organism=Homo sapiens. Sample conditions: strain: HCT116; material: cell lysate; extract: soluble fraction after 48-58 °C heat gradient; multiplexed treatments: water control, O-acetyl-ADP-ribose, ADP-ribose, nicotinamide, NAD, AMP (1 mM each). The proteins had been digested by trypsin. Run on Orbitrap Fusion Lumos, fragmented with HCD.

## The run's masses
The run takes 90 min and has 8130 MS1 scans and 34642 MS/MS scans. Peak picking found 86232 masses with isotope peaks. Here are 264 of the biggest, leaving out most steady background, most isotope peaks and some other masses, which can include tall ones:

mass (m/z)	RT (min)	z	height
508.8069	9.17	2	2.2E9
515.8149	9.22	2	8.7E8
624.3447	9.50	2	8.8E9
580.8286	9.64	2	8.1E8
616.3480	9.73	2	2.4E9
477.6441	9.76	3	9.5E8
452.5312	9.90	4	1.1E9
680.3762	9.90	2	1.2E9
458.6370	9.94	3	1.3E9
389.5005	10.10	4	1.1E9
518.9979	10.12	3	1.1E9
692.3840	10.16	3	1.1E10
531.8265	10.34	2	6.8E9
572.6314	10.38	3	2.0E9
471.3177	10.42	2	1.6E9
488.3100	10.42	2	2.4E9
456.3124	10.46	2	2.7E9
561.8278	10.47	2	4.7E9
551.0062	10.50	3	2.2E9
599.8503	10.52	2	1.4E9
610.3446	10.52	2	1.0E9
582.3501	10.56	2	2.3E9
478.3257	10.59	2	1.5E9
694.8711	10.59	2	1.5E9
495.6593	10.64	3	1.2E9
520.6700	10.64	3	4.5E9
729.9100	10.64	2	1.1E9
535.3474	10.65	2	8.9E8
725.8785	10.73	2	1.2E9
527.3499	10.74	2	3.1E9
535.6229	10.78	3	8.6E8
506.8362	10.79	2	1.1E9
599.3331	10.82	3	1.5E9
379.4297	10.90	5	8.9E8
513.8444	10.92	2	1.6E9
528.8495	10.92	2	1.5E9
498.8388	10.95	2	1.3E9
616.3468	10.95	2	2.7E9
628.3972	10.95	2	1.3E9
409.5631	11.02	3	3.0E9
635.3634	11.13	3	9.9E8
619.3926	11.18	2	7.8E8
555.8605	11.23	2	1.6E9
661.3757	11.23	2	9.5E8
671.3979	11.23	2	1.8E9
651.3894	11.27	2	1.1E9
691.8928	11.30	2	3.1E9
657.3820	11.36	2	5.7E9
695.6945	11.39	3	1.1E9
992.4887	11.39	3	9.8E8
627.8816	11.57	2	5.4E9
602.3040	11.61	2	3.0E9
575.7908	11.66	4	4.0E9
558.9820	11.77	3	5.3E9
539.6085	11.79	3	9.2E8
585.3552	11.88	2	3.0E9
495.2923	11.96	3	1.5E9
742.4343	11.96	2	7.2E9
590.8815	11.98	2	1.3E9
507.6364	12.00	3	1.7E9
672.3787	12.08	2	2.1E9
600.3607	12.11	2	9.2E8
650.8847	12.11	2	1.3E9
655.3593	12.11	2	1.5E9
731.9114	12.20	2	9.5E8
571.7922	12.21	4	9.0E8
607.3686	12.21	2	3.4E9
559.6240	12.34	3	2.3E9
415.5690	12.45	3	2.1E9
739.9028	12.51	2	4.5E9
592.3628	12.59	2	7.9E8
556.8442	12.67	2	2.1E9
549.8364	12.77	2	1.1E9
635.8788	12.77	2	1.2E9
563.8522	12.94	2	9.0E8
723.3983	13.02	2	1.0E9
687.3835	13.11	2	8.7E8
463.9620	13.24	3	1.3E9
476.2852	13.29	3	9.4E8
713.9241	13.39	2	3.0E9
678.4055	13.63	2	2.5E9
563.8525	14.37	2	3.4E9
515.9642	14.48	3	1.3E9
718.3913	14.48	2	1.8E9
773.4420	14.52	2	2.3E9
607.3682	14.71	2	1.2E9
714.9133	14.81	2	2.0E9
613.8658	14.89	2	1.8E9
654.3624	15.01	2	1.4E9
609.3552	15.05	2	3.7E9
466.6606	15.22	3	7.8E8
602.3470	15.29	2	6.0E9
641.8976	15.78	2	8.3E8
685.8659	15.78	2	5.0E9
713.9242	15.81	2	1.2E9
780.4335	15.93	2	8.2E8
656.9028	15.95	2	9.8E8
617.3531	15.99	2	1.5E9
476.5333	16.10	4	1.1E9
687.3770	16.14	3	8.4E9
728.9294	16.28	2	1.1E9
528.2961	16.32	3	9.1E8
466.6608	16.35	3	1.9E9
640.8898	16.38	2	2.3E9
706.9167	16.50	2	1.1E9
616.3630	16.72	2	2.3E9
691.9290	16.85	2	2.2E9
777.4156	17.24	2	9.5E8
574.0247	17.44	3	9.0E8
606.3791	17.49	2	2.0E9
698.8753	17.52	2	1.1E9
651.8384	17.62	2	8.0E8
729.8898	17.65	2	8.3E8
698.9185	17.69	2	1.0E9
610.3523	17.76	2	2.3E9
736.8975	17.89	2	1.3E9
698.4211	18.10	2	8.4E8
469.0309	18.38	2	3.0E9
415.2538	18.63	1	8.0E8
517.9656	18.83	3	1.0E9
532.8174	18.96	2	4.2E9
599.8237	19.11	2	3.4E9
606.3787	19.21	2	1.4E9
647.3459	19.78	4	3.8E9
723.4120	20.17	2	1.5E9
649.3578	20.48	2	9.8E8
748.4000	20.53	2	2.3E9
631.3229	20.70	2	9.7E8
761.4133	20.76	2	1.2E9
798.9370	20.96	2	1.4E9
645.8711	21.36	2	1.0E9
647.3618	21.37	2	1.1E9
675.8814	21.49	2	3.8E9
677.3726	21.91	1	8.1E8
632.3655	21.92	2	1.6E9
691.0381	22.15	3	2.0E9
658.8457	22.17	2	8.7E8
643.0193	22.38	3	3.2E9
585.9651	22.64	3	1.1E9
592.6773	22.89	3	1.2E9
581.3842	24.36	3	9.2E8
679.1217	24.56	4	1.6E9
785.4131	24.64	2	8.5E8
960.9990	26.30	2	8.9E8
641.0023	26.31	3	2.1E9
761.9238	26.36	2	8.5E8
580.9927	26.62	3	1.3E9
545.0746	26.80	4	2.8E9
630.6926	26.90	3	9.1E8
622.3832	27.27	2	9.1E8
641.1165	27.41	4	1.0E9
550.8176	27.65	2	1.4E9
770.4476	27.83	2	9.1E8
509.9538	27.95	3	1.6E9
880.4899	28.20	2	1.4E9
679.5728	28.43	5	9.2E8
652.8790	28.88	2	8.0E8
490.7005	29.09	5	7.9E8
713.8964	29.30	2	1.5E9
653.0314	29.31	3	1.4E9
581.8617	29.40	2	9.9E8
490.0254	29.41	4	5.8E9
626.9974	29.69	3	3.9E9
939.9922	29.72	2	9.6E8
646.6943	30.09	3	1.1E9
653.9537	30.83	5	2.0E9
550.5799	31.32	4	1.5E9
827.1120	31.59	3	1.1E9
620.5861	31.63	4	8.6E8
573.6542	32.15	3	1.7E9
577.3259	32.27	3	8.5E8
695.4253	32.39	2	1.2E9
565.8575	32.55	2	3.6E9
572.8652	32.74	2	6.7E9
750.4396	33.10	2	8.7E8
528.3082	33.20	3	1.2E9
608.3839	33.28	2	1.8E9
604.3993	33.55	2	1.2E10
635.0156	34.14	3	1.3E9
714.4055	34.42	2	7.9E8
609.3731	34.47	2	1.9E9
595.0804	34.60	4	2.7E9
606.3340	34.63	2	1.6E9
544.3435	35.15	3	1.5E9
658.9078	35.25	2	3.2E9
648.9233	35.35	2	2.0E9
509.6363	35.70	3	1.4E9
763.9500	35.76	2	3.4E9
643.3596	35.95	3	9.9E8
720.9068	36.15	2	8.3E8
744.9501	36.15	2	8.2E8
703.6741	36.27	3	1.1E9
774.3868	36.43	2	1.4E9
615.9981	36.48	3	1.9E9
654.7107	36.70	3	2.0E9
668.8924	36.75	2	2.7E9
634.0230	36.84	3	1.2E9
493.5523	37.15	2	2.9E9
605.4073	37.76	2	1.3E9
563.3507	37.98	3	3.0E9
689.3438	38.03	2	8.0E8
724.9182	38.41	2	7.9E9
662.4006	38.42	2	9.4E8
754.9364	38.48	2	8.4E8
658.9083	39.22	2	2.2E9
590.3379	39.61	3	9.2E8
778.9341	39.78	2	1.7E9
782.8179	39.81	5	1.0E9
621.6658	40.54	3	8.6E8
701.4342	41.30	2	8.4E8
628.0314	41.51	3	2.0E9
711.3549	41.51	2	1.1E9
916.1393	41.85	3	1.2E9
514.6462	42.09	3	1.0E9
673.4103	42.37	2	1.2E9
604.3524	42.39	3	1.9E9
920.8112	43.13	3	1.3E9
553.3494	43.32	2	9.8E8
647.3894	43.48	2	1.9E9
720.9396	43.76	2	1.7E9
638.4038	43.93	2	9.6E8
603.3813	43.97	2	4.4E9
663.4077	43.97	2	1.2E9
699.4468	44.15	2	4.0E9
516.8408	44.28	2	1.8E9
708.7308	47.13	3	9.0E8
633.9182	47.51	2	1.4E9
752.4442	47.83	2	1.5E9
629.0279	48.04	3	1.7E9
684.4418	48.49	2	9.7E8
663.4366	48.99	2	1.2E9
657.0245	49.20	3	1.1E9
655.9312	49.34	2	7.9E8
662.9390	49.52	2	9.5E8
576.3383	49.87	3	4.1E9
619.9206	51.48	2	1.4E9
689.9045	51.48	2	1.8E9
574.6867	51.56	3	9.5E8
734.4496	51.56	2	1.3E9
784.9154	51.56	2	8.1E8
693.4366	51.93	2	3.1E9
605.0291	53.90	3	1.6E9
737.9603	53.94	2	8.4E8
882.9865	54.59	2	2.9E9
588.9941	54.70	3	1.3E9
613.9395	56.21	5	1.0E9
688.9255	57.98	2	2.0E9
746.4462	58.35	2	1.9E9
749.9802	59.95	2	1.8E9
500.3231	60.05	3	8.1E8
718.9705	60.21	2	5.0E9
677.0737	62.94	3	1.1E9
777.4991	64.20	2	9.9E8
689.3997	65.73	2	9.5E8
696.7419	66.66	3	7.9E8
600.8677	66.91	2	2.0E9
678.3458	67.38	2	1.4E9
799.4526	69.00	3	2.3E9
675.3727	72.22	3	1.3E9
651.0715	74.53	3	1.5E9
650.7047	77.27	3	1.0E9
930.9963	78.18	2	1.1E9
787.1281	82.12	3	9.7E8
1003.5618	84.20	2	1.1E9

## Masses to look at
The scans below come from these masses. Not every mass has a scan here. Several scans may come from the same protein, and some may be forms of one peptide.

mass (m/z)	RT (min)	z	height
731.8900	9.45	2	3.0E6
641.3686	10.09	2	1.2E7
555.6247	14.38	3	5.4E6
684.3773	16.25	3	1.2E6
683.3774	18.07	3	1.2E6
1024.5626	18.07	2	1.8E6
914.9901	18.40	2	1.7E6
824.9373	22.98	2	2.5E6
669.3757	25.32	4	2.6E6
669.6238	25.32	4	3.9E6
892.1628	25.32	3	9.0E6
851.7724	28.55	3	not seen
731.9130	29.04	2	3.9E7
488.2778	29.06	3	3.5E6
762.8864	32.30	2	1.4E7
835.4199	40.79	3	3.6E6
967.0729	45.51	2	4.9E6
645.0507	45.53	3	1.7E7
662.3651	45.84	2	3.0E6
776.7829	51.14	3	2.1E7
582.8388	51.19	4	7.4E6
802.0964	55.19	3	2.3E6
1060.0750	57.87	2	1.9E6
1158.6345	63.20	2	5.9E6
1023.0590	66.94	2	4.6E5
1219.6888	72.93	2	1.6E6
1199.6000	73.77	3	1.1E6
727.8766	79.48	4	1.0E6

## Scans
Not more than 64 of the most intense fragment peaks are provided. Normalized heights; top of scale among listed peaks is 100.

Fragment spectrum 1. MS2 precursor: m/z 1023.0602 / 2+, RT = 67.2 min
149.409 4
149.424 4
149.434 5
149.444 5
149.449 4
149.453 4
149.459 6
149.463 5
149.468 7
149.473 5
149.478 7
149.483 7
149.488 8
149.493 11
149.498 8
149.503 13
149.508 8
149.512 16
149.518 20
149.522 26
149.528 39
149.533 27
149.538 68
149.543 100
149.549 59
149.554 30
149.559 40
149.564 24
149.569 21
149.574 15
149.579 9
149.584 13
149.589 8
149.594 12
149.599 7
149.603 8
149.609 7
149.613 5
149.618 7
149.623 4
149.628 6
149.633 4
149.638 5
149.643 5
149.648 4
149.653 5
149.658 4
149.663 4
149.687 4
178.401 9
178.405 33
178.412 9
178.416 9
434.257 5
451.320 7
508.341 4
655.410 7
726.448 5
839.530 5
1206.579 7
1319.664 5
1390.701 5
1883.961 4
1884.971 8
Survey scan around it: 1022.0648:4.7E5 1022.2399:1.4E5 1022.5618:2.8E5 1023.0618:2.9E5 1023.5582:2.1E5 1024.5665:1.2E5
Peptide call: [TMTpro]-EEAQSLEDLAGFK[TMTpro] (probable, 90%)
Source protein: Proliferation marker protein Ki-67 (MKI67, P46013)
Fragment annotation: b1 = 434.26, y1 = 451.32, y3 = 655.41, y4 = 726.45, y5 = 839.53, b8 = 1206.58, b9 = 1319.66, b10 = 1390.70

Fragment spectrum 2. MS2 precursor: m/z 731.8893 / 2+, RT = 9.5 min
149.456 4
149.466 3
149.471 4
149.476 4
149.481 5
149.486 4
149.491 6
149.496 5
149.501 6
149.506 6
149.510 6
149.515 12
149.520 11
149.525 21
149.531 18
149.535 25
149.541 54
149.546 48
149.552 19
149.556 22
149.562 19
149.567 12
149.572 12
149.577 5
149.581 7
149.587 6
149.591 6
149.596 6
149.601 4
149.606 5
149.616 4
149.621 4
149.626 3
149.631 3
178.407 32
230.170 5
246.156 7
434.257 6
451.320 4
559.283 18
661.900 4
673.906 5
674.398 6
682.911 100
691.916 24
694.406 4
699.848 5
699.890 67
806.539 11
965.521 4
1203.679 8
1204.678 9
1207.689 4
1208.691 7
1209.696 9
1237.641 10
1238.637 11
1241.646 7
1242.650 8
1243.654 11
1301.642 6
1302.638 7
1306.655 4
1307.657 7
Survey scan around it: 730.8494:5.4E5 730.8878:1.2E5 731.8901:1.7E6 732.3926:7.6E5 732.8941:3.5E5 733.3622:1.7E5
Peptide call: [TMTpro]-ESM[Oxidation]TNEK[TMTpro] (probable, 90%)
Source protein: Proliferation marker protein Ki-67 (MKI67, P46013)
Fragment annotation: b1 = 434.26, y1 = 451.32, y3 = 694.41, precursor-CH4SO++ = 699.89, y6-CH4SO = 965.52

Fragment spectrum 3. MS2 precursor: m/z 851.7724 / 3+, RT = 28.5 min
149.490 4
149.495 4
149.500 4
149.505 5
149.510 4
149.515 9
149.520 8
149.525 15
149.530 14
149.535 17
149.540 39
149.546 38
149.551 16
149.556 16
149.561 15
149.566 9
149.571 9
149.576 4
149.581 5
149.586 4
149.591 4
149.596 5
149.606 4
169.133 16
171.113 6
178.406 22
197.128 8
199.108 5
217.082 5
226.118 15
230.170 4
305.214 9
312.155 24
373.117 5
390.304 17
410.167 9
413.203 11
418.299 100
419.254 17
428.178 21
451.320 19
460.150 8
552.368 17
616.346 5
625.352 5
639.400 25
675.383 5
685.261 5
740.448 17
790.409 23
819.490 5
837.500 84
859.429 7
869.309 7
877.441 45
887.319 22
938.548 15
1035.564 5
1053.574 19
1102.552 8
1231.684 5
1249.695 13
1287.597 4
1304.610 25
Peptide call: [TMTpro]-IPC[Carbamidomethyl]DSPQSDPVDTPTSTK[TMTpro] (confident, 99%)
Source protein: Proliferation marker protein Ki-67 (MKI67, P46013)
Fragment annotation: int PV-CO = 169.13, int TP-CO = 171.11, int PV = 197.13, int TP = 199.11, int DT = 217.08, int PQ = 226.12, cleaved tag = 305.21, int DPV = 312.16, int PC[Carbamidomethyl]D = 373.12, a1 = 390.30, int PVDT = 413.20, b1 = 418.30, y5++ = 419.25, int DSPQ = 428.18, y1 = 451.32, int PC[Carbamidomethyl]DS = 460.15, y2 = 552.37, y9-H2O++ = 616.35, y9++ = 625.35, y3 = 639.40, b3 = 675.38, int PC[Carbamidomethyl]DSPQ = 685.26, y4 = 740.45, b4 = 790.41, y5-H2O = 819.49, y5 = 837.50, b5-H2O = 859.43, b5 = 877.44, y6 = 938.55, y7-H2O = 1035.56, y7 = 1053.57, b7 = 1102.55, y9-H2O = 1231.68, y9 = 1249.70, b9-NH3 = 1287.60, b9 = 1304.61

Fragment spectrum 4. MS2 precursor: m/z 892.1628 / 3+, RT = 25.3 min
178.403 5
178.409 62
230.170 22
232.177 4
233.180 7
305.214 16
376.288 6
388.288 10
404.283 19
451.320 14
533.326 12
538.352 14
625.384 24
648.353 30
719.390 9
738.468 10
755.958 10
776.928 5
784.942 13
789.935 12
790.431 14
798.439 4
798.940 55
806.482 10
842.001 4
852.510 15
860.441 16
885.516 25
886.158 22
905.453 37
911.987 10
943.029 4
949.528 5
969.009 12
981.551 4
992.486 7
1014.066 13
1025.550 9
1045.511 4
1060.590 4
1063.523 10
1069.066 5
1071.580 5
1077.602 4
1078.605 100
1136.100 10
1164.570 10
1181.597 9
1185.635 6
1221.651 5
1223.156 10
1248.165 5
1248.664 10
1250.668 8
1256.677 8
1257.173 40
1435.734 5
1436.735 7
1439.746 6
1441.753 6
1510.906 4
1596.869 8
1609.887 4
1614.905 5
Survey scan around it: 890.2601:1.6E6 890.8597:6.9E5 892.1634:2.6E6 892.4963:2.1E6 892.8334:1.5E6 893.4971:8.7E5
Peptide call: [TMTpro]-VEDAADSATK[TMTpro]PENLSSK[TMTpro] (confident, 99%)
Source protein: Proliferation marker protein Ki-67 (MKI67, P46013)
Fragment annotation: cleaved tag = 305.21, a1 = 376.29, b1 = 404.28, y1 = 451.32, b2 = 533.33, y2 = 538.35, y3 = 625.38, b3 = 648.35, b4 = 719.39, y4 = 738.47, y8++ = 755.96, b10-H2O++ = 789.94, b5 = 790.43, b10++ = 798.94, y9++ = 806.48, y10++ = 842.00, y5 = 852.51, y11++ = 885.52, precursor-H2O+++ = 886.16, b6 = 905.45, b12++ = 911.99, y12++ = 943.03, b13++ = 969.01, y6 = 981.55, b7 = 992.49, y14++ = 1014.07, b14++ = 1025.55, b8-H2O = 1045.51, y7-H2O = 1060.59, b8 = 1063.52, b15++ = 1069.07, y15++ = 1071.58, y7 = 1078.61, y16++ = 1136.10, b9 = 1164.57, y8 = 1510.91, b10 = 1596.87

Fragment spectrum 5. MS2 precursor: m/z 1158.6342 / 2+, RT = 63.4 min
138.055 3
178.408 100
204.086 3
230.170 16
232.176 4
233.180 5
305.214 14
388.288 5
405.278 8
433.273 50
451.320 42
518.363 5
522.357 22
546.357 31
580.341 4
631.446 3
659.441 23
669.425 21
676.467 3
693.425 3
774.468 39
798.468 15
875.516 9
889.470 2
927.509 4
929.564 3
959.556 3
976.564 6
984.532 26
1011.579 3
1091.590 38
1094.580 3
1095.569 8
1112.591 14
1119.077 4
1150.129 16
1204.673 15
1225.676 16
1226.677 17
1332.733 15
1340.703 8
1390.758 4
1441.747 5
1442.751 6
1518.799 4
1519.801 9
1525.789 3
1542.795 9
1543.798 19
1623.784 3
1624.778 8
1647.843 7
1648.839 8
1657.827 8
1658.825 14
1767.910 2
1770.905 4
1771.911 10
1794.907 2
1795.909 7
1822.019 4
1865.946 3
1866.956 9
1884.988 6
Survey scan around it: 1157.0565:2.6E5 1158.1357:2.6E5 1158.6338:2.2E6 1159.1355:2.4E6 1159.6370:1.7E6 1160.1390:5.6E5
Peptide call: [TMTpro]-QLLDTTDIQGEEFAK[TMTpro] (confident, 99%)
Source protein: Receptor-interacting serine/threonine-protein kinase 2 (RIPK2, O43353)
Fragment annotation: cleaved tag = 305.21, a1 = 405.28, b1 = 433.27, y1 = 451.32, a2 = 518.36, y2 = 522.36, b2 = 546.36, a3 = 631.45, b3 = 659.44, y3 = 669.43, b4 = 774.47, y4 = 798.47, b5 = 875.52, y5 = 927.51, b6 = 976.56, y6 = 984.53, b7 = 1091.59, y7-H2O = 1094.58, y7-NH3 = 1095.57, y7 = 1112.59, precursor-NH3++ = 1150.13, b8 = 1204.67, y8 = 1225.68, y8 M+1 = 1226.68, b9 = 1332.73, y9 = 1340.70, y10 = 1441.75, y10 M+1 = 1442.75, b11 = 1518.80, y11 = 1542.80, b12 = 1647.84, b12 M+1 = 1648.84, y12 = 1657.83, y12 M+1 = 1658.83, y13 = 1770.91, b13 = 1794.91, b14 = 1865.95, y14-NH3 = 1866.96

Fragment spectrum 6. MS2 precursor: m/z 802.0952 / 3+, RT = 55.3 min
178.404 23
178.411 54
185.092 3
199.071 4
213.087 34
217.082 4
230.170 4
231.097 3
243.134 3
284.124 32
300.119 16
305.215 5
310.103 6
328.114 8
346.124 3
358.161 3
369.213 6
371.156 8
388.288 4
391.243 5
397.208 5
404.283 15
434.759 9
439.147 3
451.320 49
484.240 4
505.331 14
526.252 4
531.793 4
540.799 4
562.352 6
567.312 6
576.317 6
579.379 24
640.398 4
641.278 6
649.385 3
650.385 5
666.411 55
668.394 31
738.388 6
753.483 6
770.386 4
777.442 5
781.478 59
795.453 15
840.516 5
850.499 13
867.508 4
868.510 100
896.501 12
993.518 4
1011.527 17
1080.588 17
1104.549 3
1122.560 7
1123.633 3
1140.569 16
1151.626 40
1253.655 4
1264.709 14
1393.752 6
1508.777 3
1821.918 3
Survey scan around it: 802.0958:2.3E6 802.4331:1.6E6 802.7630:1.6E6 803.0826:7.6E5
Peptide call: [TMTpro]-VTYLSPDAIEDTESQK[TMTpro] (confident, 99%)
Source protein: Secretion-regulating guanine nucleotide exchange factor (SERGEF, Q9UGK8)
Fragment annotation: int SP = 185.09, int DT-H2O = 199.07, int PD = 213.09, int DT = 217.08, int TE = 231.10, int IE = 243.13, int PDA = 284.12, int SPD = 300.12, cleaved tag = 305.22, int EDT-H2O = 328.11, int EDT = 346.12, int IED = 358.16, int SPDA = 371.16, int PDAI = 397.21, b1 = 404.28, y1 = 451.32, b2 = 505.33, int PDAIE = 526.25, y2-NH3 = 562.35, y2 = 579.38, a3 = 640.40, int PDAIED = 641.28, y3-NH3 = 649.39, b3-H2O = 650.39, y3 = 666.41, b3 = 668.39, a4 = 753.48, y4-H2O = 777.44, b4 = 781.48, y4 = 795.45, a5 = 840.52, b5-H2O = 850.50, b5 = 868.51, y5 = 896.50, y6-H2O = 993.52, y6 = 1011.53, b7 = 1080.59, y7-H2O = 1122.56, a8 = 1123.63, y7 = 1140.57, b8 = 1151.63, y8 = 1253.66, b9 = 1264.71, b10 = 1393.75, b11 = 1508.78

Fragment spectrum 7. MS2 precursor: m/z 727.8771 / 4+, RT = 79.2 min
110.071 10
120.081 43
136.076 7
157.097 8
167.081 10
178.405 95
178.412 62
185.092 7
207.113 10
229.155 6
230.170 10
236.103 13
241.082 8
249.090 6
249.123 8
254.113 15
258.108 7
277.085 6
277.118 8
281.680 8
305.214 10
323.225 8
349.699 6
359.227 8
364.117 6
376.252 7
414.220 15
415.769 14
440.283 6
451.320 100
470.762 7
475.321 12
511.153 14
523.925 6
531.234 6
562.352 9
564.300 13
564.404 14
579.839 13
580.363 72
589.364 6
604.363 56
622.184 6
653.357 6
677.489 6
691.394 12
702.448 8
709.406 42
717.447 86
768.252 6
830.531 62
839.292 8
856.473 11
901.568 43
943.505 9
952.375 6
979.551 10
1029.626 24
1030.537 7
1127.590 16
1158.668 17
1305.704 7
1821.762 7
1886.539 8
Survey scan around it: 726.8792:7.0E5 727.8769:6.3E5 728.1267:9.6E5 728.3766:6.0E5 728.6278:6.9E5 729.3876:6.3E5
Peptide call: [TMTpro]-AVEILAQEM[Oxidation]M[Oxidation]TDLPSSFEEK[TMTpro] (confident, 99%)
Source protein: Sterol carrier protein 2 (SCP2, P22307)
Fragment annotation: imm F = 120.08, int PS-CO = 157.10, int PS-H2O = 167.08, int PS = 185.09, int M[Oxidation]T = 249.09, int FE-CO = 249.12, int QE = 258.11, int EM[Oxidation] = 277.09, int FE = 277.12, y2-H2O++ = 281.68, cleaved tag = 305.21, int M[Oxidation]TD = 364.12, b1 = 376.25, y1 = 451.32, b2 = 475.32, int M[Oxidation]M[Oxidation]TD = 511.15, y2-H2O = 562.35, y7++ = 564.30, y2 = 580.36, b3 = 604.36, y3-H2O = 691.39, y3 = 709.41, b4 = 717.45, b5 = 830.53, y4 = 856.47, b6 = 901.57, y5 = 943.51, b7 = 1029.63, y6 = 1030.54, y7 = 1127.59, b8 = 1158.67, b9 = 1305.70

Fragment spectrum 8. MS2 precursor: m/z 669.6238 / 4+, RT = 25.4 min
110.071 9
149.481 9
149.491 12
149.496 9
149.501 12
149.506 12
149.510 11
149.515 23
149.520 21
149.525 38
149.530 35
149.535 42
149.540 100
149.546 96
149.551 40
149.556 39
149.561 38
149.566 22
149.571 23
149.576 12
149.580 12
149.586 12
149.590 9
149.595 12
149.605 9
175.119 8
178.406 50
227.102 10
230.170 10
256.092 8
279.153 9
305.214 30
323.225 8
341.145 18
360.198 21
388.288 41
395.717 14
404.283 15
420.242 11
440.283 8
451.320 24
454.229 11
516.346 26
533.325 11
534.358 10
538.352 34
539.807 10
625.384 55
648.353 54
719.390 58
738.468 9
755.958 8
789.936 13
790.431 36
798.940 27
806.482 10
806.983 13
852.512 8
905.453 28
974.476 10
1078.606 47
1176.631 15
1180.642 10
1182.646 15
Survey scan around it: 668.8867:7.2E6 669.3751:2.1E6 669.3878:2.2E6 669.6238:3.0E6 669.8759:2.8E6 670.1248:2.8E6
Peptide call: [TMTpro]-VEDAADSATK[TMTpro]PENLSSK[TMTpro] with an M+1 precursor (confident, 99%)
Source protein: Proliferation marker protein Ki-67 (MKI67, P46013)
Fragment annotation: cleaved tag = 305.21, int PEN = 341.15, b1 = 404.28, y1 = 451.32, int PENL = 454.23, b2 = 533.33, y2 = 538.35, y7++ = 539.81, y3 = 625.38, b3 = 648.35, b4 = 719.39, y4 = 738.47, y8++ = 755.96, b10-H2O++ = 789.94, b5 = 790.43, b10++ = 798.94, y9++ = 806.48, y9++ M+1 = 806.98, y5 = 852.51, b6 = 905.45, b7-H2O = 974.48, y7 = 1078.61

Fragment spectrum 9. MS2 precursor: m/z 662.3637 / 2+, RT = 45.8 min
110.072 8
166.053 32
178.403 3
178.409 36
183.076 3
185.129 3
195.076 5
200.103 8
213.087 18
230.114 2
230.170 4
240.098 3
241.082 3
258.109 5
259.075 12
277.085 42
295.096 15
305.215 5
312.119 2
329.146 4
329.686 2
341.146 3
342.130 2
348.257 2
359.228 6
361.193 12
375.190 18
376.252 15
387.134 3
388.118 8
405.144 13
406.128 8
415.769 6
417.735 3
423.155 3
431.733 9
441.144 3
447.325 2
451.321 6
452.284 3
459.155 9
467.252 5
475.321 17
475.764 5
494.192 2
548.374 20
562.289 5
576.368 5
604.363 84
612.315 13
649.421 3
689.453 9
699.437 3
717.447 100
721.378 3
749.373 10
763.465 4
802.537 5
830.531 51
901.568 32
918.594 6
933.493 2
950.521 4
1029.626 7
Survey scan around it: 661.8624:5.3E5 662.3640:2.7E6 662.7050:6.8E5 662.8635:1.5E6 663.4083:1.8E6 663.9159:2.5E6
Compared with scan 7, this peptide measures about 1584.77 Da lighter. Recurring here: scan 7's b1, b2, b3, b4, b5, b6 and b7.
Peptide call: [TMTpro]-AVEILAQEM[Oxidation] (confident, 99%)
Source protein: Sterol carrier protein 2 (SCP2, P22307)
Fragment annotation: y1 = 166.05, int LA = 185.13, int AQ = 200.10, int QE-CO = 230.11, int QE-H2O = 240.10, int QE = 258.11, y2-H2O = 277.09, y2 = 295.10, cleaved tag = 305.22, int AQE = 329.15, a1 = 348.26, b1 = 376.25, y3-H2O = 405.14, y3-NH3 = 406.13, y3 = 423.16, a2 = 447.33, b2 = 475.32, y4 = 494.19, a3 = 576.37, b3 = 604.36, a4 = 689.45, b4-H2O = 699.44, b4 = 717.45, a5 = 802.54, b5 = 830.53, b6 = 901.57, b7 = 1029.63

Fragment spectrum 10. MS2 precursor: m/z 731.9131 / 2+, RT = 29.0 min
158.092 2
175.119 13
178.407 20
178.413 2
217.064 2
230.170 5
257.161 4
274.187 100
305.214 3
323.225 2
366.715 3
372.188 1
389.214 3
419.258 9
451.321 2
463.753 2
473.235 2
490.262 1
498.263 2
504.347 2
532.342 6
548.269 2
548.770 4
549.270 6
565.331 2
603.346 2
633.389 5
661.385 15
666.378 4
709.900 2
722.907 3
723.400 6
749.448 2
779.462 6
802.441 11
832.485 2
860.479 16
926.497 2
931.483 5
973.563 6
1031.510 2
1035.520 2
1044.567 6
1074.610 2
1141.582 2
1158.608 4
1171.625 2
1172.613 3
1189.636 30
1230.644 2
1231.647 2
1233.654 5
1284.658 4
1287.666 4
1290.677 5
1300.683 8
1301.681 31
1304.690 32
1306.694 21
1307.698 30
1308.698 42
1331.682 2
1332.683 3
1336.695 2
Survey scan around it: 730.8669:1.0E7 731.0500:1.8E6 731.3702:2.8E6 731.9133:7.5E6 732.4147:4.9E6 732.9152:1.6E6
Peptide call: [TMTpro]-NLEAQITDVR (confident, 99%)
Source protein: Keratin, type I cytoskeletal 9 (KRT9, P35527) (or a close relative), a common contaminant
Fragment annotation: y1-NH3 = 158.09, y1 = 175.12, y2-NH3 = 257.16, y2 = 274.19, cleaved tag = 305.21, y3-NH3 = 372.19, y3 = 389.21, b1 = 419.26, y4-NH3 = 473.24, y4 = 490.26, a2 = 504.35, b2 = 532.34, y5 = 603.35, a3 = 633.39, b3 = 661.39, precursor-H2O++ = 722.91, precursor-NH3++ = 723.40, y7 = 802.44, a5 = 832.49, b5 = 860.48, y8 = 931.48, b6 = 973.56, y9 = 1044.57, b7 = 1074.61, b8-H2O = 1171.63, b8-NH3 = 1172.61, b8 = 1189.64

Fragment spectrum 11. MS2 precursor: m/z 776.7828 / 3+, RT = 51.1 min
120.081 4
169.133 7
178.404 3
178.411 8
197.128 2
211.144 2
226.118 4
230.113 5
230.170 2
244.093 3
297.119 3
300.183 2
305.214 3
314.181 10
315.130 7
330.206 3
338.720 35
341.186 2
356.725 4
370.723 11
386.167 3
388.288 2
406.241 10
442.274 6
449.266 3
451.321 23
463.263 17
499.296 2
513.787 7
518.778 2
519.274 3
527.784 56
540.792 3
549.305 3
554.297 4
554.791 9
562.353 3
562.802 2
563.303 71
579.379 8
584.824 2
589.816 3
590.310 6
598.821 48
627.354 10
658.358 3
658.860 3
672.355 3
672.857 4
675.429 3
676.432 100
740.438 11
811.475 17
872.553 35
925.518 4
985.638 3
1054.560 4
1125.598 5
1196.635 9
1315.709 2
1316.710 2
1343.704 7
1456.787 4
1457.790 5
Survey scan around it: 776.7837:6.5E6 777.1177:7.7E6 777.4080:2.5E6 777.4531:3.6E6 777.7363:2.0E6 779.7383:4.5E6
Peptide call: [TMTpro]-HGQLANEAAFLPVPQK[TMTpro] (confident, 99%)
Source protein: Secretion-regulating guanine nucleotide exchange factor (SERGEF, Q9UGK8)
Fragment annotation: imm F = 120.08, int PV-CO = 169.13, int PV = 197.13, int LP = 211.14, int PQ = 226.12, int NE = 244.09, int ANE-H2O = 297.12, cleaved tag = 305.21, b3++ = 314.18, int ANE = 315.13, y3-NH3++ = 330.21, y3++ = 338.72, b4++ = 370.72, int ANEA = 386.17, b5++ = 406.24, b1 = 442.27, y1 = 451.32, b6++ = 463.26, b2 = 499.30, b7-H2O++ = 518.78, b7-NH3++ = 519.27, b7++ = 527.78, b8-H2O++ = 554.30, b8-NH3++ = 554.79, y2-NH3 = 562.35, b8++ = 563.30, y2 = 579.38, b9-H2O++ = 589.82, b9-NH3++ = 590.31, b9++ = 598.82, b3 = 627.35, b10++ = 672.36, b10++ M+1 = 672.86, y3 = 676.43, b4 = 740.44, b5 = 811.48, y5 = 872.55, b6 = 925.52, y6 = 985.64, b7 = 1054.56, b8 = 1125.60, b9 = 1196.64, a10 = 1315.71, a10 M+1 = 1316.71, b10 = 1343.70, b11 = 1456.79, b11 M+1 = 1457.79

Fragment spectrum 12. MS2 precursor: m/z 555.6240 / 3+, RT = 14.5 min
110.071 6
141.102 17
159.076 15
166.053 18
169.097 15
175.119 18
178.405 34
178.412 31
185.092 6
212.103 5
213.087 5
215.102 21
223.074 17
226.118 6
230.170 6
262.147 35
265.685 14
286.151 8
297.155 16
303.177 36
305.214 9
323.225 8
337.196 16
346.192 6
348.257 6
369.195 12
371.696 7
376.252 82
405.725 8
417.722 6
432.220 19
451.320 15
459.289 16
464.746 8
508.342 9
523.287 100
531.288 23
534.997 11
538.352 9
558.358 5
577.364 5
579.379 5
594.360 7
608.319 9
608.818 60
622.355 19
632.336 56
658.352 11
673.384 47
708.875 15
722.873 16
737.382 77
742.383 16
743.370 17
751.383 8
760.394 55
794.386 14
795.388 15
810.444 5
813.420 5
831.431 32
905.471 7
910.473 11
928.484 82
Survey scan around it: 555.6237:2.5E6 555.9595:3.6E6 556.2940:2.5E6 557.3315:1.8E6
Peptide call: [TMTpro]-AM[Oxidation]VDPAQTVEQR (confident, 99%)
Source protein: Carnitine O-palmitoyltransferase 1, liver isoform (CPT1A, P50416)
Fragment annotation: int PA-CO = 141.10, int PA = 169.10, y1 = 175.12, int DP-CO = 185.09, int DP = 213.09, int VD = 215.10, y2-NH3 = 286.15, int PAQ = 297.16, y2 = 303.18, cleaved tag = 305.21, a1 = 348.26, y6-H2O++ = 371.70, b1 = 376.25, y3 = 432.22, b2-CH4SO = 459.29, y8++ = 464.75, b2 = 523.29, y4 = 531.29, b3-CH4SO = 558.36, a3 = 594.36, b3 = 622.36, y5 = 632.34, b4-CH4SO = 673.38, b4 = 737.38, y6-H2O = 742.38, y6-NH3 = 743.37, y6 = 760.39, y7-H2O = 813.42, y7 = 831.43, b6 = 905.47, y8-H2O = 910.47, y8 = 928.48

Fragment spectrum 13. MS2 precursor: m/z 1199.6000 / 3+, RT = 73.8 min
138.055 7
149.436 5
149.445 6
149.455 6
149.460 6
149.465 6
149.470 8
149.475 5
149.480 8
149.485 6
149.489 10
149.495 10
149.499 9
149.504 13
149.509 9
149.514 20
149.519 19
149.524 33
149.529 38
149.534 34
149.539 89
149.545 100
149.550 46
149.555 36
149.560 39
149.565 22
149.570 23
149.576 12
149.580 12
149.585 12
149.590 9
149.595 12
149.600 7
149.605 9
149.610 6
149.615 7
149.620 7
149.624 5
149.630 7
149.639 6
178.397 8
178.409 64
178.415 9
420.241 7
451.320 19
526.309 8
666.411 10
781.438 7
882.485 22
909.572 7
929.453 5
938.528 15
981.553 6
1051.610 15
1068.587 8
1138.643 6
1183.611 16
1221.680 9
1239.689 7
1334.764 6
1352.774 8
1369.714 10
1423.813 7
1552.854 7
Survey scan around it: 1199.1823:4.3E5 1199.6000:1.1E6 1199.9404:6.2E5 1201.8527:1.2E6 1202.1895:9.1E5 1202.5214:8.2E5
Peptide call: [TMTpro]-LFSGTQISTIAESEDSQESVDSVTDSQK[TMTpro] (confident, 99%)
Source protein: Isoform 2 of Cyclic AMP-responsive element-binding protein 1 (CREB1, P16220-1) (or a close relative)
Fragment annotation: y1 = 451.32, y3 = 666.41, y4 = 781.44, y5 = 882.49, b6 = 938.53, y6 = 981.55, b7 = 1051.61, y7 = 1068.59, b8 = 1138.64, y8 = 1183.61, b9-H2O = 1221.68, b9 = 1239.69, b10-H2O = 1334.76, b10 = 1352.77, y10 = 1369.71, b11 = 1423.81, b12 = 1552.85

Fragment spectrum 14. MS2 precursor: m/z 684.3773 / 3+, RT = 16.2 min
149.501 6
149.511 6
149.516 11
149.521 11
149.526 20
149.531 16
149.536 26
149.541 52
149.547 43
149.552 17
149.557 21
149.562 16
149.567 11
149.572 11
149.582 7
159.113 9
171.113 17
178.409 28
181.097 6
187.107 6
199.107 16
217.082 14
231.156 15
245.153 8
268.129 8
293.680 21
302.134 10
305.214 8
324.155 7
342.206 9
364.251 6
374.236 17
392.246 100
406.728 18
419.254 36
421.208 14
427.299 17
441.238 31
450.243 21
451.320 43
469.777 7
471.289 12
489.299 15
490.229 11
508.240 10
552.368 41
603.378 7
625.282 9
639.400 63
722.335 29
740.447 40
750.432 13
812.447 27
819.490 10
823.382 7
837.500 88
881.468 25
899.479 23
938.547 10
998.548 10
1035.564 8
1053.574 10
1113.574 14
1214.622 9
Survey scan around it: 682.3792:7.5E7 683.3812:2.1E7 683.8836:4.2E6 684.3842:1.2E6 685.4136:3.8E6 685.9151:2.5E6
Peptide call: [TMTpro]-SPPPESVDTPTSTK[TMTpro] (confident, 99%)
Source protein: Proliferation marker protein Ki-67 (MKI67, P46013)
Fragment annotation: int SV-CO = 159.11, int TP-CO = 171.11, int TP-H2O = 181.10, int SV = 187.11, int TP = 199.11, int ES = 217.08, int SVD = 302.13, cleaved tag = 305.21, int PPE = 324.16, a1 = 364.25, b1 = 392.25, y5++ = 419.25, int PPPE = 421.21, y1 = 451.32, y6++ = 469.78, b2-H2O = 471.29, b2 = 489.30, int PPPES = 508.24, y2 = 552.37, int PPESVD = 625.28, y3 = 639.40, y4 = 740.45, b5 = 812.45, y5-H2O = 819.49, y5 = 837.50, b6-H2O = 881.47, b6 = 899.48, y6 = 938.55, b7 = 998.55, y7-H2O = 1035.56, y7 = 1053.57, b8 = 1113.57, b9 = 1214.62

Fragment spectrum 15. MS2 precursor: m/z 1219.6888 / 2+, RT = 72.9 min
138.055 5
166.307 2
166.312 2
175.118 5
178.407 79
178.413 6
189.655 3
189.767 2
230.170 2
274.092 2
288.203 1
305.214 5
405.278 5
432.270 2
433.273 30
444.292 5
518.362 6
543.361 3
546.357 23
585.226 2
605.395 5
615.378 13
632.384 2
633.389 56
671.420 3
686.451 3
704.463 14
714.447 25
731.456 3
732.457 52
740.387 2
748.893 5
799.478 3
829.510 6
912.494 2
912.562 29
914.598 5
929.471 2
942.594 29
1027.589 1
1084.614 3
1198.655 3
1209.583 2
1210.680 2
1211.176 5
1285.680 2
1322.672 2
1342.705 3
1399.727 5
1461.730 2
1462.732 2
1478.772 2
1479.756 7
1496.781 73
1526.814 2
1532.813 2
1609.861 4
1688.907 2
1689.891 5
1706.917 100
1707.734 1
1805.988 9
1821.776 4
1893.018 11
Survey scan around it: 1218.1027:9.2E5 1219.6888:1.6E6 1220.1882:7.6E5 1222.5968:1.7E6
Peptide call: [TMTpro]-QLSVPIPGGSNGDIQQVGVIR (confident, 99%)
Source protein: E3 ubiquitin-protein ligase TRIM33 (TRIM33, Q9UPN9)
Fragment annotation: y1 = 175.12, y2 = 288.20, cleaved tag = 305.21, a1 = 405.28, b1 = 433.27, y4 = 444.29, a2 = 518.36, y5 = 543.36, b2 = 546.36, a3 = 605.40, b3-H2O = 615.38, b3 = 633.39, y6 = 671.42, a4 = 704.46, b4-H2O = 714.45, b4 = 732.46, y15-NH3++ = 740.39, y15++ = 748.89, y7 = 799.48, b5 = 829.51, y8 = 912.56, a6 = 914.60, b6 = 942.59, y9 = 1027.59, y10 = 1084.61, y11 = 1198.66, precursor-H2O++ = 1210.68, precursor-NH3++ = 1211.18, y12 = 1285.68, y13 = 1342.71, y14 = 1399.73, y15-H2O = 1478.77, y15-NH3 = 1479.76, y15 = 1496.78, b13 = 1526.81, y16 = 1609.86, y17-H2O = 1688.91, y17-NH3 = 1689.89, y17 = 1706.92, y18 = 1805.99, y19 = 1893.02

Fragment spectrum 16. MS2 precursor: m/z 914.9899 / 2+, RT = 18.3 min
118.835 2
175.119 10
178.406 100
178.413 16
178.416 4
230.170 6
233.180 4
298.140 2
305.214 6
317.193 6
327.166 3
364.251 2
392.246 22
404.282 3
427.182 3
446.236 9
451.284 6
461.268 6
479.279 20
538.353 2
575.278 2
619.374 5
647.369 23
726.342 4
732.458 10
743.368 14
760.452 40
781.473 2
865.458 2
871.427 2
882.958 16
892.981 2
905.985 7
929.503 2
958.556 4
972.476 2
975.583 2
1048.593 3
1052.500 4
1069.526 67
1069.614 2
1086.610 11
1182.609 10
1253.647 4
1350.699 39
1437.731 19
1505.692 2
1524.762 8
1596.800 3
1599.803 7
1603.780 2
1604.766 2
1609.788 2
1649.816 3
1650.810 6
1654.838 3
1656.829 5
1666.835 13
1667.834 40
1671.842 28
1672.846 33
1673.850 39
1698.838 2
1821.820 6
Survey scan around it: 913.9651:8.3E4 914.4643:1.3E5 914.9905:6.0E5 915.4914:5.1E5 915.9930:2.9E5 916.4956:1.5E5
Peptide call: [TMTpro]-SSPALPTQPAEEAAR (confident, 99%)
Source protein: Isoform 2 of Cyclic AMP-responsive element-binding protein 1 (CREB1, P16220-1) (or a close relative)
Fragment annotation: y1 = 175.12, int PAE = 298.14, cleaved tag = 305.21, y3 = 317.19, int PTQ = 327.17, a1 = 364.25, b1 = 392.25, int PAEE = 427.18, y4 = 446.24, a2 = 451.28, b2-H2O = 461.27, b2 = 479.28, y5 = 575.28, a4 = 619.37, b4 = 647.37, y7-NH3 = 726.34, a5 = 732.46, y7 = 743.37, b5 = 760.45, y8 = 871.43, precursor-H2O++ = 905.99, b7 = 958.56, y9 = 972.48, y10-NH3 = 1052.50, y10 = 1069.53, b8 = 1086.61, y11 = 1182.61, y12 = 1253.65, y13 = 1350.70, y14 = 1437.73

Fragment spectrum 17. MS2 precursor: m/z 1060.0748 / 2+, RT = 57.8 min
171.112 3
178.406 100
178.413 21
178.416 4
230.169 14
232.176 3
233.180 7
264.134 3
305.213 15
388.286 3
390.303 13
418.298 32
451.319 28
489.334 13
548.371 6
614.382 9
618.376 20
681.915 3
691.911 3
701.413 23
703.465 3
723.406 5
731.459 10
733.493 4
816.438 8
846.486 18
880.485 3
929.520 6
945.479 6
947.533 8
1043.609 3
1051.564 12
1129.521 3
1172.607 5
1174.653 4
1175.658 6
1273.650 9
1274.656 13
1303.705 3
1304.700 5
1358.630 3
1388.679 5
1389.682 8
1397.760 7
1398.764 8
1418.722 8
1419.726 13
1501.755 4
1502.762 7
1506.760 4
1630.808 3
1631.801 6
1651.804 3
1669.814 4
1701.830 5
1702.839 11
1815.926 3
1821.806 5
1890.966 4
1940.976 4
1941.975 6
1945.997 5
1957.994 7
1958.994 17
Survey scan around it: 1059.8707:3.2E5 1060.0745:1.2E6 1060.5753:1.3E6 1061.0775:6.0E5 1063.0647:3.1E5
Peptide call: [TMTpro]-IAELDTLNEDSYK[TMTpro] (confident, 99%)
Source protein: 14-3-3 protein eta (YWHAH, Q04917) (or a close relative)
Fragment annotation: cleaved tag = 305.21, a1 = 390.30, b1 = 418.30, y1 = 451.32, b2 = 489.33, y2 = 614.38, b3 = 618.38, y3 = 701.41, a4 = 703.47, b4 = 731.46, y4 = 816.44, b5 = 846.49, b6-H2O = 929.52, y5 = 945.48, b6 = 947.53, precursor-NH3++ = 1051.56, y7 = 1172.61, b8 = 1174.65, b8 M+1 = 1175.66, y8 = 1273.65, y8 M+1 = 1274.66, b9 = 1303.71, y9 = 1388.68, y9 M+1 = 1389.68, b10 = 1418.72, y10 = 1501.76, y11 = 1630.81, y11 M+1 = 1631.80, b12-NH3 = 1651.80, y12 = 1701.83

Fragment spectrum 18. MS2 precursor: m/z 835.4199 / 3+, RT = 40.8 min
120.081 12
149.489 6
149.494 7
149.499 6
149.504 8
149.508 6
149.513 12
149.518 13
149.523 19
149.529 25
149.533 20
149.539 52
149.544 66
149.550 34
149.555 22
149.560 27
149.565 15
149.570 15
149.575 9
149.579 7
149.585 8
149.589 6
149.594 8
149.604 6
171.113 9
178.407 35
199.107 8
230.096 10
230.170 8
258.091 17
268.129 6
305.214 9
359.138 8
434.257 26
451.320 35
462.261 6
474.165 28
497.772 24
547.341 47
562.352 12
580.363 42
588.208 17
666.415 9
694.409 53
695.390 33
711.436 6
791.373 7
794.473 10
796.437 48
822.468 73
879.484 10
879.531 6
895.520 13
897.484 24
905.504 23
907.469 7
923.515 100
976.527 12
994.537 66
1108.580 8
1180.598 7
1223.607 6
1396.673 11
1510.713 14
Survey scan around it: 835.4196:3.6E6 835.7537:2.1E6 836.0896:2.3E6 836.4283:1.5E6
Peptide call: [TMTpro]-ELFQTPC[Carbamidomethyl]TDNPTTDEK[TMTpro] (confident, 99%)
Source protein: Proliferation marker protein Ki-67 (MKI67, P46013)
Fragment annotation: imm F = 120.08, int TP-CO = 171.11, int TP = 199.11, int PC[Carbamidomethyl]-CO = 230.10, int PC[Carbamidomethyl] = 258.09, cleaved tag = 305.21, int TPC[Carbamidomethyl] = 359.14, b1 = 434.26, y1 = 451.32, int PC[Carbamidomethyl]TD = 474.17, y6++ = 497.77, b2 = 547.34, y2-H2O = 562.35, y2 = 580.36, int PC[Carbamidomethyl]TDN = 588.21, a3 = 666.42, b3 = 694.41, y3 = 695.39, y11++ = 791.37, a4 = 794.47, y4 = 796.44, b4 = 822.47, a5 = 895.52, y5 = 897.48, b5-H2O = 905.50, b5 = 923.52, y6-H2O = 976.53, y6 = 994.54, y7 = 1108.58, b7 = 1180.60, y8 = 1223.61, b9 = 1396.67, b10 = 1510.71

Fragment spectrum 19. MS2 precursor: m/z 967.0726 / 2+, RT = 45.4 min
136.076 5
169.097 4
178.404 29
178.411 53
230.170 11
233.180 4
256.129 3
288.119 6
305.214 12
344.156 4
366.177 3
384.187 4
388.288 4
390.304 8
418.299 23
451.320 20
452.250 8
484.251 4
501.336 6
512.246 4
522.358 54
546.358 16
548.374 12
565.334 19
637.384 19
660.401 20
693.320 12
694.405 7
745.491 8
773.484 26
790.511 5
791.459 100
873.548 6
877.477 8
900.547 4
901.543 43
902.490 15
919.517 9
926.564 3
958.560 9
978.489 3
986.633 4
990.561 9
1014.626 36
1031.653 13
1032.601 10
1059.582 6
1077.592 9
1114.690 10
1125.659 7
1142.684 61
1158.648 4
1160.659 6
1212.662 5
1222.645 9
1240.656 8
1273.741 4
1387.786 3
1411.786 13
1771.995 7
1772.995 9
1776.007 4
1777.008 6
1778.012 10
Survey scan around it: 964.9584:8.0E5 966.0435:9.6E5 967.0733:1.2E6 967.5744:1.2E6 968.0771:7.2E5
Peptide call: [TMTpro]-LQNLQLQPGN[Deamidated]AK[TMTpro] (confident, 99%)
Source protein: Sterol carrier protein 2 (SCP2, P22307)
Fragment annotation: cleaved tag = 305.21, a1 = 390.30, b1 = 418.30, y1 = 451.32, int QNLQ = 484.25, y2 = 522.36, b2 = 546.36, y3 = 637.38, b3 = 660.40, y4 = 694.41, a4 = 745.49, b4 = 773.48, y5 = 791.46, a5 = 873.55, b5 = 901.54, y6-NH3 = 902.49, y6 = 919.52, precursor-NH3++ = 958.56, a6 = 986.63, b6 = 1014.63, y7 = 1032.60, a7 = 1114.69, b7-NH3 = 1125.66, b7 = 1142.68, y8 = 1160.66, y9 = 1273.74, y10 = 1387.79, b10 = 1411.79

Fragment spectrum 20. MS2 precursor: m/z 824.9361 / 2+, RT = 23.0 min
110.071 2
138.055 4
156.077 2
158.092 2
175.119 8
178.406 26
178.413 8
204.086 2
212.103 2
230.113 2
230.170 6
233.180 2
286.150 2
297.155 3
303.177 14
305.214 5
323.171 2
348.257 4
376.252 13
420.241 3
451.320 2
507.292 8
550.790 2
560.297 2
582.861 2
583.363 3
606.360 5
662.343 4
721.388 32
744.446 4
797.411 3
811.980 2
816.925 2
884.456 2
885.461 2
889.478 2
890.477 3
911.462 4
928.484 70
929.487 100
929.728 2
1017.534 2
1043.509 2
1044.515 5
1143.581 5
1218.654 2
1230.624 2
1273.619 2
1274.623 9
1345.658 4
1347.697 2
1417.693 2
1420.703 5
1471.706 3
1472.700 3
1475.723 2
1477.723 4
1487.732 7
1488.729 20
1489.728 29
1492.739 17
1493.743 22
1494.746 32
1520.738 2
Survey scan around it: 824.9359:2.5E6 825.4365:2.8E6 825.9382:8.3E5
Relative to scan 12, the neutral mass is about 15.99 Da lighter. The peaks in common include that scan's b1, y1, y2 and y8. Moved by the same mass: that scan's b2 to 507.29, b3 to 606.36, b4 to 721.39, b6 to 889.48.
Peptide call: [TMTpro]-AMVDPAQTVEQR (confident, 99%)
Source protein: Carnitine O-palmitoyltransferase 1, liver isoform (CPT1A, P50416)
Fragment annotation: y1-NH3 = 158.09, y1 = 175.12, y2-NH3 = 286.15, int PAQ = 297.16, y2 = 303.18, cleaved tag = 305.21, a1 = 348.26, b1 = 376.25, b2 = 507.29, b3 = 606.36, b4 = 721.39, b6 = 889.48, y8-NH3 = 911.46, y8 = 928.48, b7 = 1017.53, y9 = 1043.51, y11 = 1273.62

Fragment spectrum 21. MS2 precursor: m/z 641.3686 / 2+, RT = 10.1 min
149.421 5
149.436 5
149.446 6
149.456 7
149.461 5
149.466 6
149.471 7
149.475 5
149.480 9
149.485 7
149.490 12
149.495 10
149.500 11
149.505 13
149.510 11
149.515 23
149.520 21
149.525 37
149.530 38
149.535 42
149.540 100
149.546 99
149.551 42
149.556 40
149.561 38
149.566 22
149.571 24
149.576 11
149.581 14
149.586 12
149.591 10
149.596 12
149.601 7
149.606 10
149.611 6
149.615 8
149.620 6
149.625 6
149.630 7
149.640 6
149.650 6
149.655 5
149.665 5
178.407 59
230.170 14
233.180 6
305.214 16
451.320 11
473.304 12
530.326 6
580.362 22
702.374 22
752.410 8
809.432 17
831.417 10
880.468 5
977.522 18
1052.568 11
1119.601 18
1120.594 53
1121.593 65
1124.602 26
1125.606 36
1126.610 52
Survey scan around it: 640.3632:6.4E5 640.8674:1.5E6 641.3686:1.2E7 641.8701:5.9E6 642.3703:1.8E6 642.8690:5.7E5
Peptide call: [TMTpro]-PAGGDEK[TMTpro] (possible, 55%)
Source protein: Proliferation marker protein Ki-67 (MKI67, P46013), if the peptide is right
Fragment annotation: cleaved tag = 305.21, y1 = 451.32, b2 = 473.30, b3 = 530.33, y2 = 580.36, b5 = 702.37, y4 = 752.41, y5 = 809.43, b6 = 831.42, y6 = 880.47

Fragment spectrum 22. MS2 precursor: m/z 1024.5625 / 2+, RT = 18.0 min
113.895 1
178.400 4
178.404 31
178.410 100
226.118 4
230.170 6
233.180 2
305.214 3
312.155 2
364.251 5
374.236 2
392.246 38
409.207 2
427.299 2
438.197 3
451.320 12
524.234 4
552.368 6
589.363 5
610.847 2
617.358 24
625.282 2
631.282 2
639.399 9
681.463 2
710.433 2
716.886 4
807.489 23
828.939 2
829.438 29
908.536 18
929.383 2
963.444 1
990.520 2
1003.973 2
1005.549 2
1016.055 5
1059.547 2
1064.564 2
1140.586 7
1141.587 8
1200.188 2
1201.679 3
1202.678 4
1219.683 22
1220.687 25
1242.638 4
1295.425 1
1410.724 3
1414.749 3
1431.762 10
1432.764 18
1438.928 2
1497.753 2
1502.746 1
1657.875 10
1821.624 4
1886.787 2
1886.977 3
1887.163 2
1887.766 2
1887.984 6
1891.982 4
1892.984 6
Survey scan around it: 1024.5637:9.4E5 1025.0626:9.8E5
Peptide call: [TMTpro]-SPQPDPVDTPASTK[TMTpro] (confident, 99%)
Source protein: Proliferation marker protein Ki-67 (MKI67, P46013)
Fragment annotation: int PQ = 226.12, cleaved tag = 305.21, int DPV = 312.16, a1 = 364.25, b1 = 392.25, int PDPV = 409.21, int PQPD = 438.20, y1 = 451.32, int PDPVD = 524.23, y2 = 552.37, a3 = 589.36, b3 = 617.36, int PDPVDT = 625.28, y3 = 639.40, y4 = 710.43, y5 = 807.49, y13++ = 828.94, b5 = 829.44, y6 = 908.54, y7-H2O = 1005.55, precursor-NH3++ = 1016.06, b8 = 1140.59, b8 M+1 = 1141.59, y9-H2O = 1201.68, y9-H2O M+1 = 1202.68, y9 = 1219.68, y9 M+1 = 1220.69, y11-NH3 = 1414.75, y11 = 1431.76

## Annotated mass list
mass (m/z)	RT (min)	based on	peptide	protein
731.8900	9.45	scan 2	[TMTpro]-ESM[Oxidation]TNEK[TMTpro]	MKI67
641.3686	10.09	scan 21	[TMTpro]-PAGGDEK[TMTpro] (uncertain)	MKI67, if the peptide is right
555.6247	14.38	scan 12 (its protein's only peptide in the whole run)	[TMTpro]-AM[Oxidation]VDPAQTVEQR	CPT1A (rests on one peptide)
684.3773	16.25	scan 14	[TMTpro]-SPPPESVDTPTSTK[TMTpro]	MKI67
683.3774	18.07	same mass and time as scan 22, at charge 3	[TMTpro]-SPQPDPVDTPASTK[TMTpro]	MKI67
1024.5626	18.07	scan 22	[TMTpro]-SPQPDPVDTPASTK[TMTpro]	MKI67
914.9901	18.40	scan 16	[TMTpro]-SSPALPTQPAEEAAR	CREB1 (or a close relative)
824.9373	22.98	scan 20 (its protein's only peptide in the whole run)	[TMTpro]-AMVDPAQTVEQR	CPT1A (rests on one peptide)
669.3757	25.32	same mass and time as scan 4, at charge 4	[TMTpro]-VEDAADSATK[TMTpro]PENLSSK[TMTpro]	MKI67
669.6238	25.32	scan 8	[TMTpro]-VEDAADSATK[TMTpro]PENLSSK[TMTpro] with an M+1 precursor	MKI67
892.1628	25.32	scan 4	[TMTpro]-VEDAADSATK[TMTpro]PENLSSK[TMTpro]	MKI67
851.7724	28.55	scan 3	[TMTpro]-IPC[Carbamidomethyl]DSPQSDPVDTPTSTK[TMTpro]	MKI67
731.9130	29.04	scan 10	[TMTpro]-NLEAQITDVR	KRT9 (or a close relative), a contaminant
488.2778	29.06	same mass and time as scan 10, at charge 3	[TMTpro]-NLEAQITDVR	KRT9 (or a close relative), a contaminant
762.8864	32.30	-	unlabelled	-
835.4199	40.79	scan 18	[TMTpro]-ELFQTPC[Carbamidomethyl]TDNPTTDEK[TMTpro]	MKI67
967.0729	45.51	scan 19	[TMTpro]-LQNLQLQPGN[Deamidated]AK[TMTpro]	SCP2
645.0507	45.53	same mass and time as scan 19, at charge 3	[TMTpro]-LQNLQLQPGN[Deamidated]AK[TMTpro]	SCP2
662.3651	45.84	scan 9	[TMTpro]-AVEILAQEM[Oxidation]	SCP2
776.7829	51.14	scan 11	[TMTpro]-HGQLANEAAFLPVPQK[TMTpro]	SERGEF
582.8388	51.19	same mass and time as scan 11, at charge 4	[TMTpro]-HGQLANEAAFLPVPQK[TMTpro]	SERGEF
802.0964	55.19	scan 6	[TMTpro]-VTYLSPDAIEDTESQK[TMTpro]	SERGEF
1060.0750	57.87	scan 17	[TMTpro]-IAELDTLNEDSYK[TMTpro]	YWHAH (or a close relative)
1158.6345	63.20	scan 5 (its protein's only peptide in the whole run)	[TMTpro]-QLLDTTDIQGEEFAK[TMTpro]	RIPK2 (rests on one peptide)
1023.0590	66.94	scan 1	[TMTpro]-EEAQSLEDLAGFK[TMTpro]	MKI67
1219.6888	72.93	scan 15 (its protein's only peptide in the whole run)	[TMTpro]-QLSVPIPGGSNGDIQQVGVIR	TRIM33 (rests on one peptide)
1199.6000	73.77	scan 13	[TMTpro]-LFSGTQISTIAESEDSQESVDSVTDSQK[TMTpro]	CREB1 (or a close relative)
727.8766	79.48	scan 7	[TMTpro]-AVEILAQEM[Oxidation]M[Oxidation]TDLPSSFEEK[TMTpro]	SCP2

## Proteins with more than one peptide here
- Scans 1, 2, 3, 4, 8, 14, 18 and 22: 7 peptides of Proliferation marker protein Ki-67 (MKI67, P46013). These scans cover residues 405-421, 1094-1106, 1131-1144, 1249-1266, 1725-1731, 1837-1852 and 2344-2357 of its 3256 residues. Scan 21 may belong here too.
- Scans 6 and 11: 2 peptides of Secretion-regulating guanine nucleotide exchange factor (SERGEF, Q9UGK8). These scans cover residues 241-256 and 414-429 of its 458 residues.
- Scans 7, 9 and 19: 3 peptides of Sterol carrier protein 2 (SCP2, P22307). These scans cover residues 251-270 and 535-546 of its 547 residues.
- Scans 13 and 16: 2 peptides of Isoform 2 of Cyclic AMP-responsive element-binding protein 1 (CREB1, P16220-1). These scans cover residues 96-123 and 270-284 of its 341 residues. Each could also come from a close relative.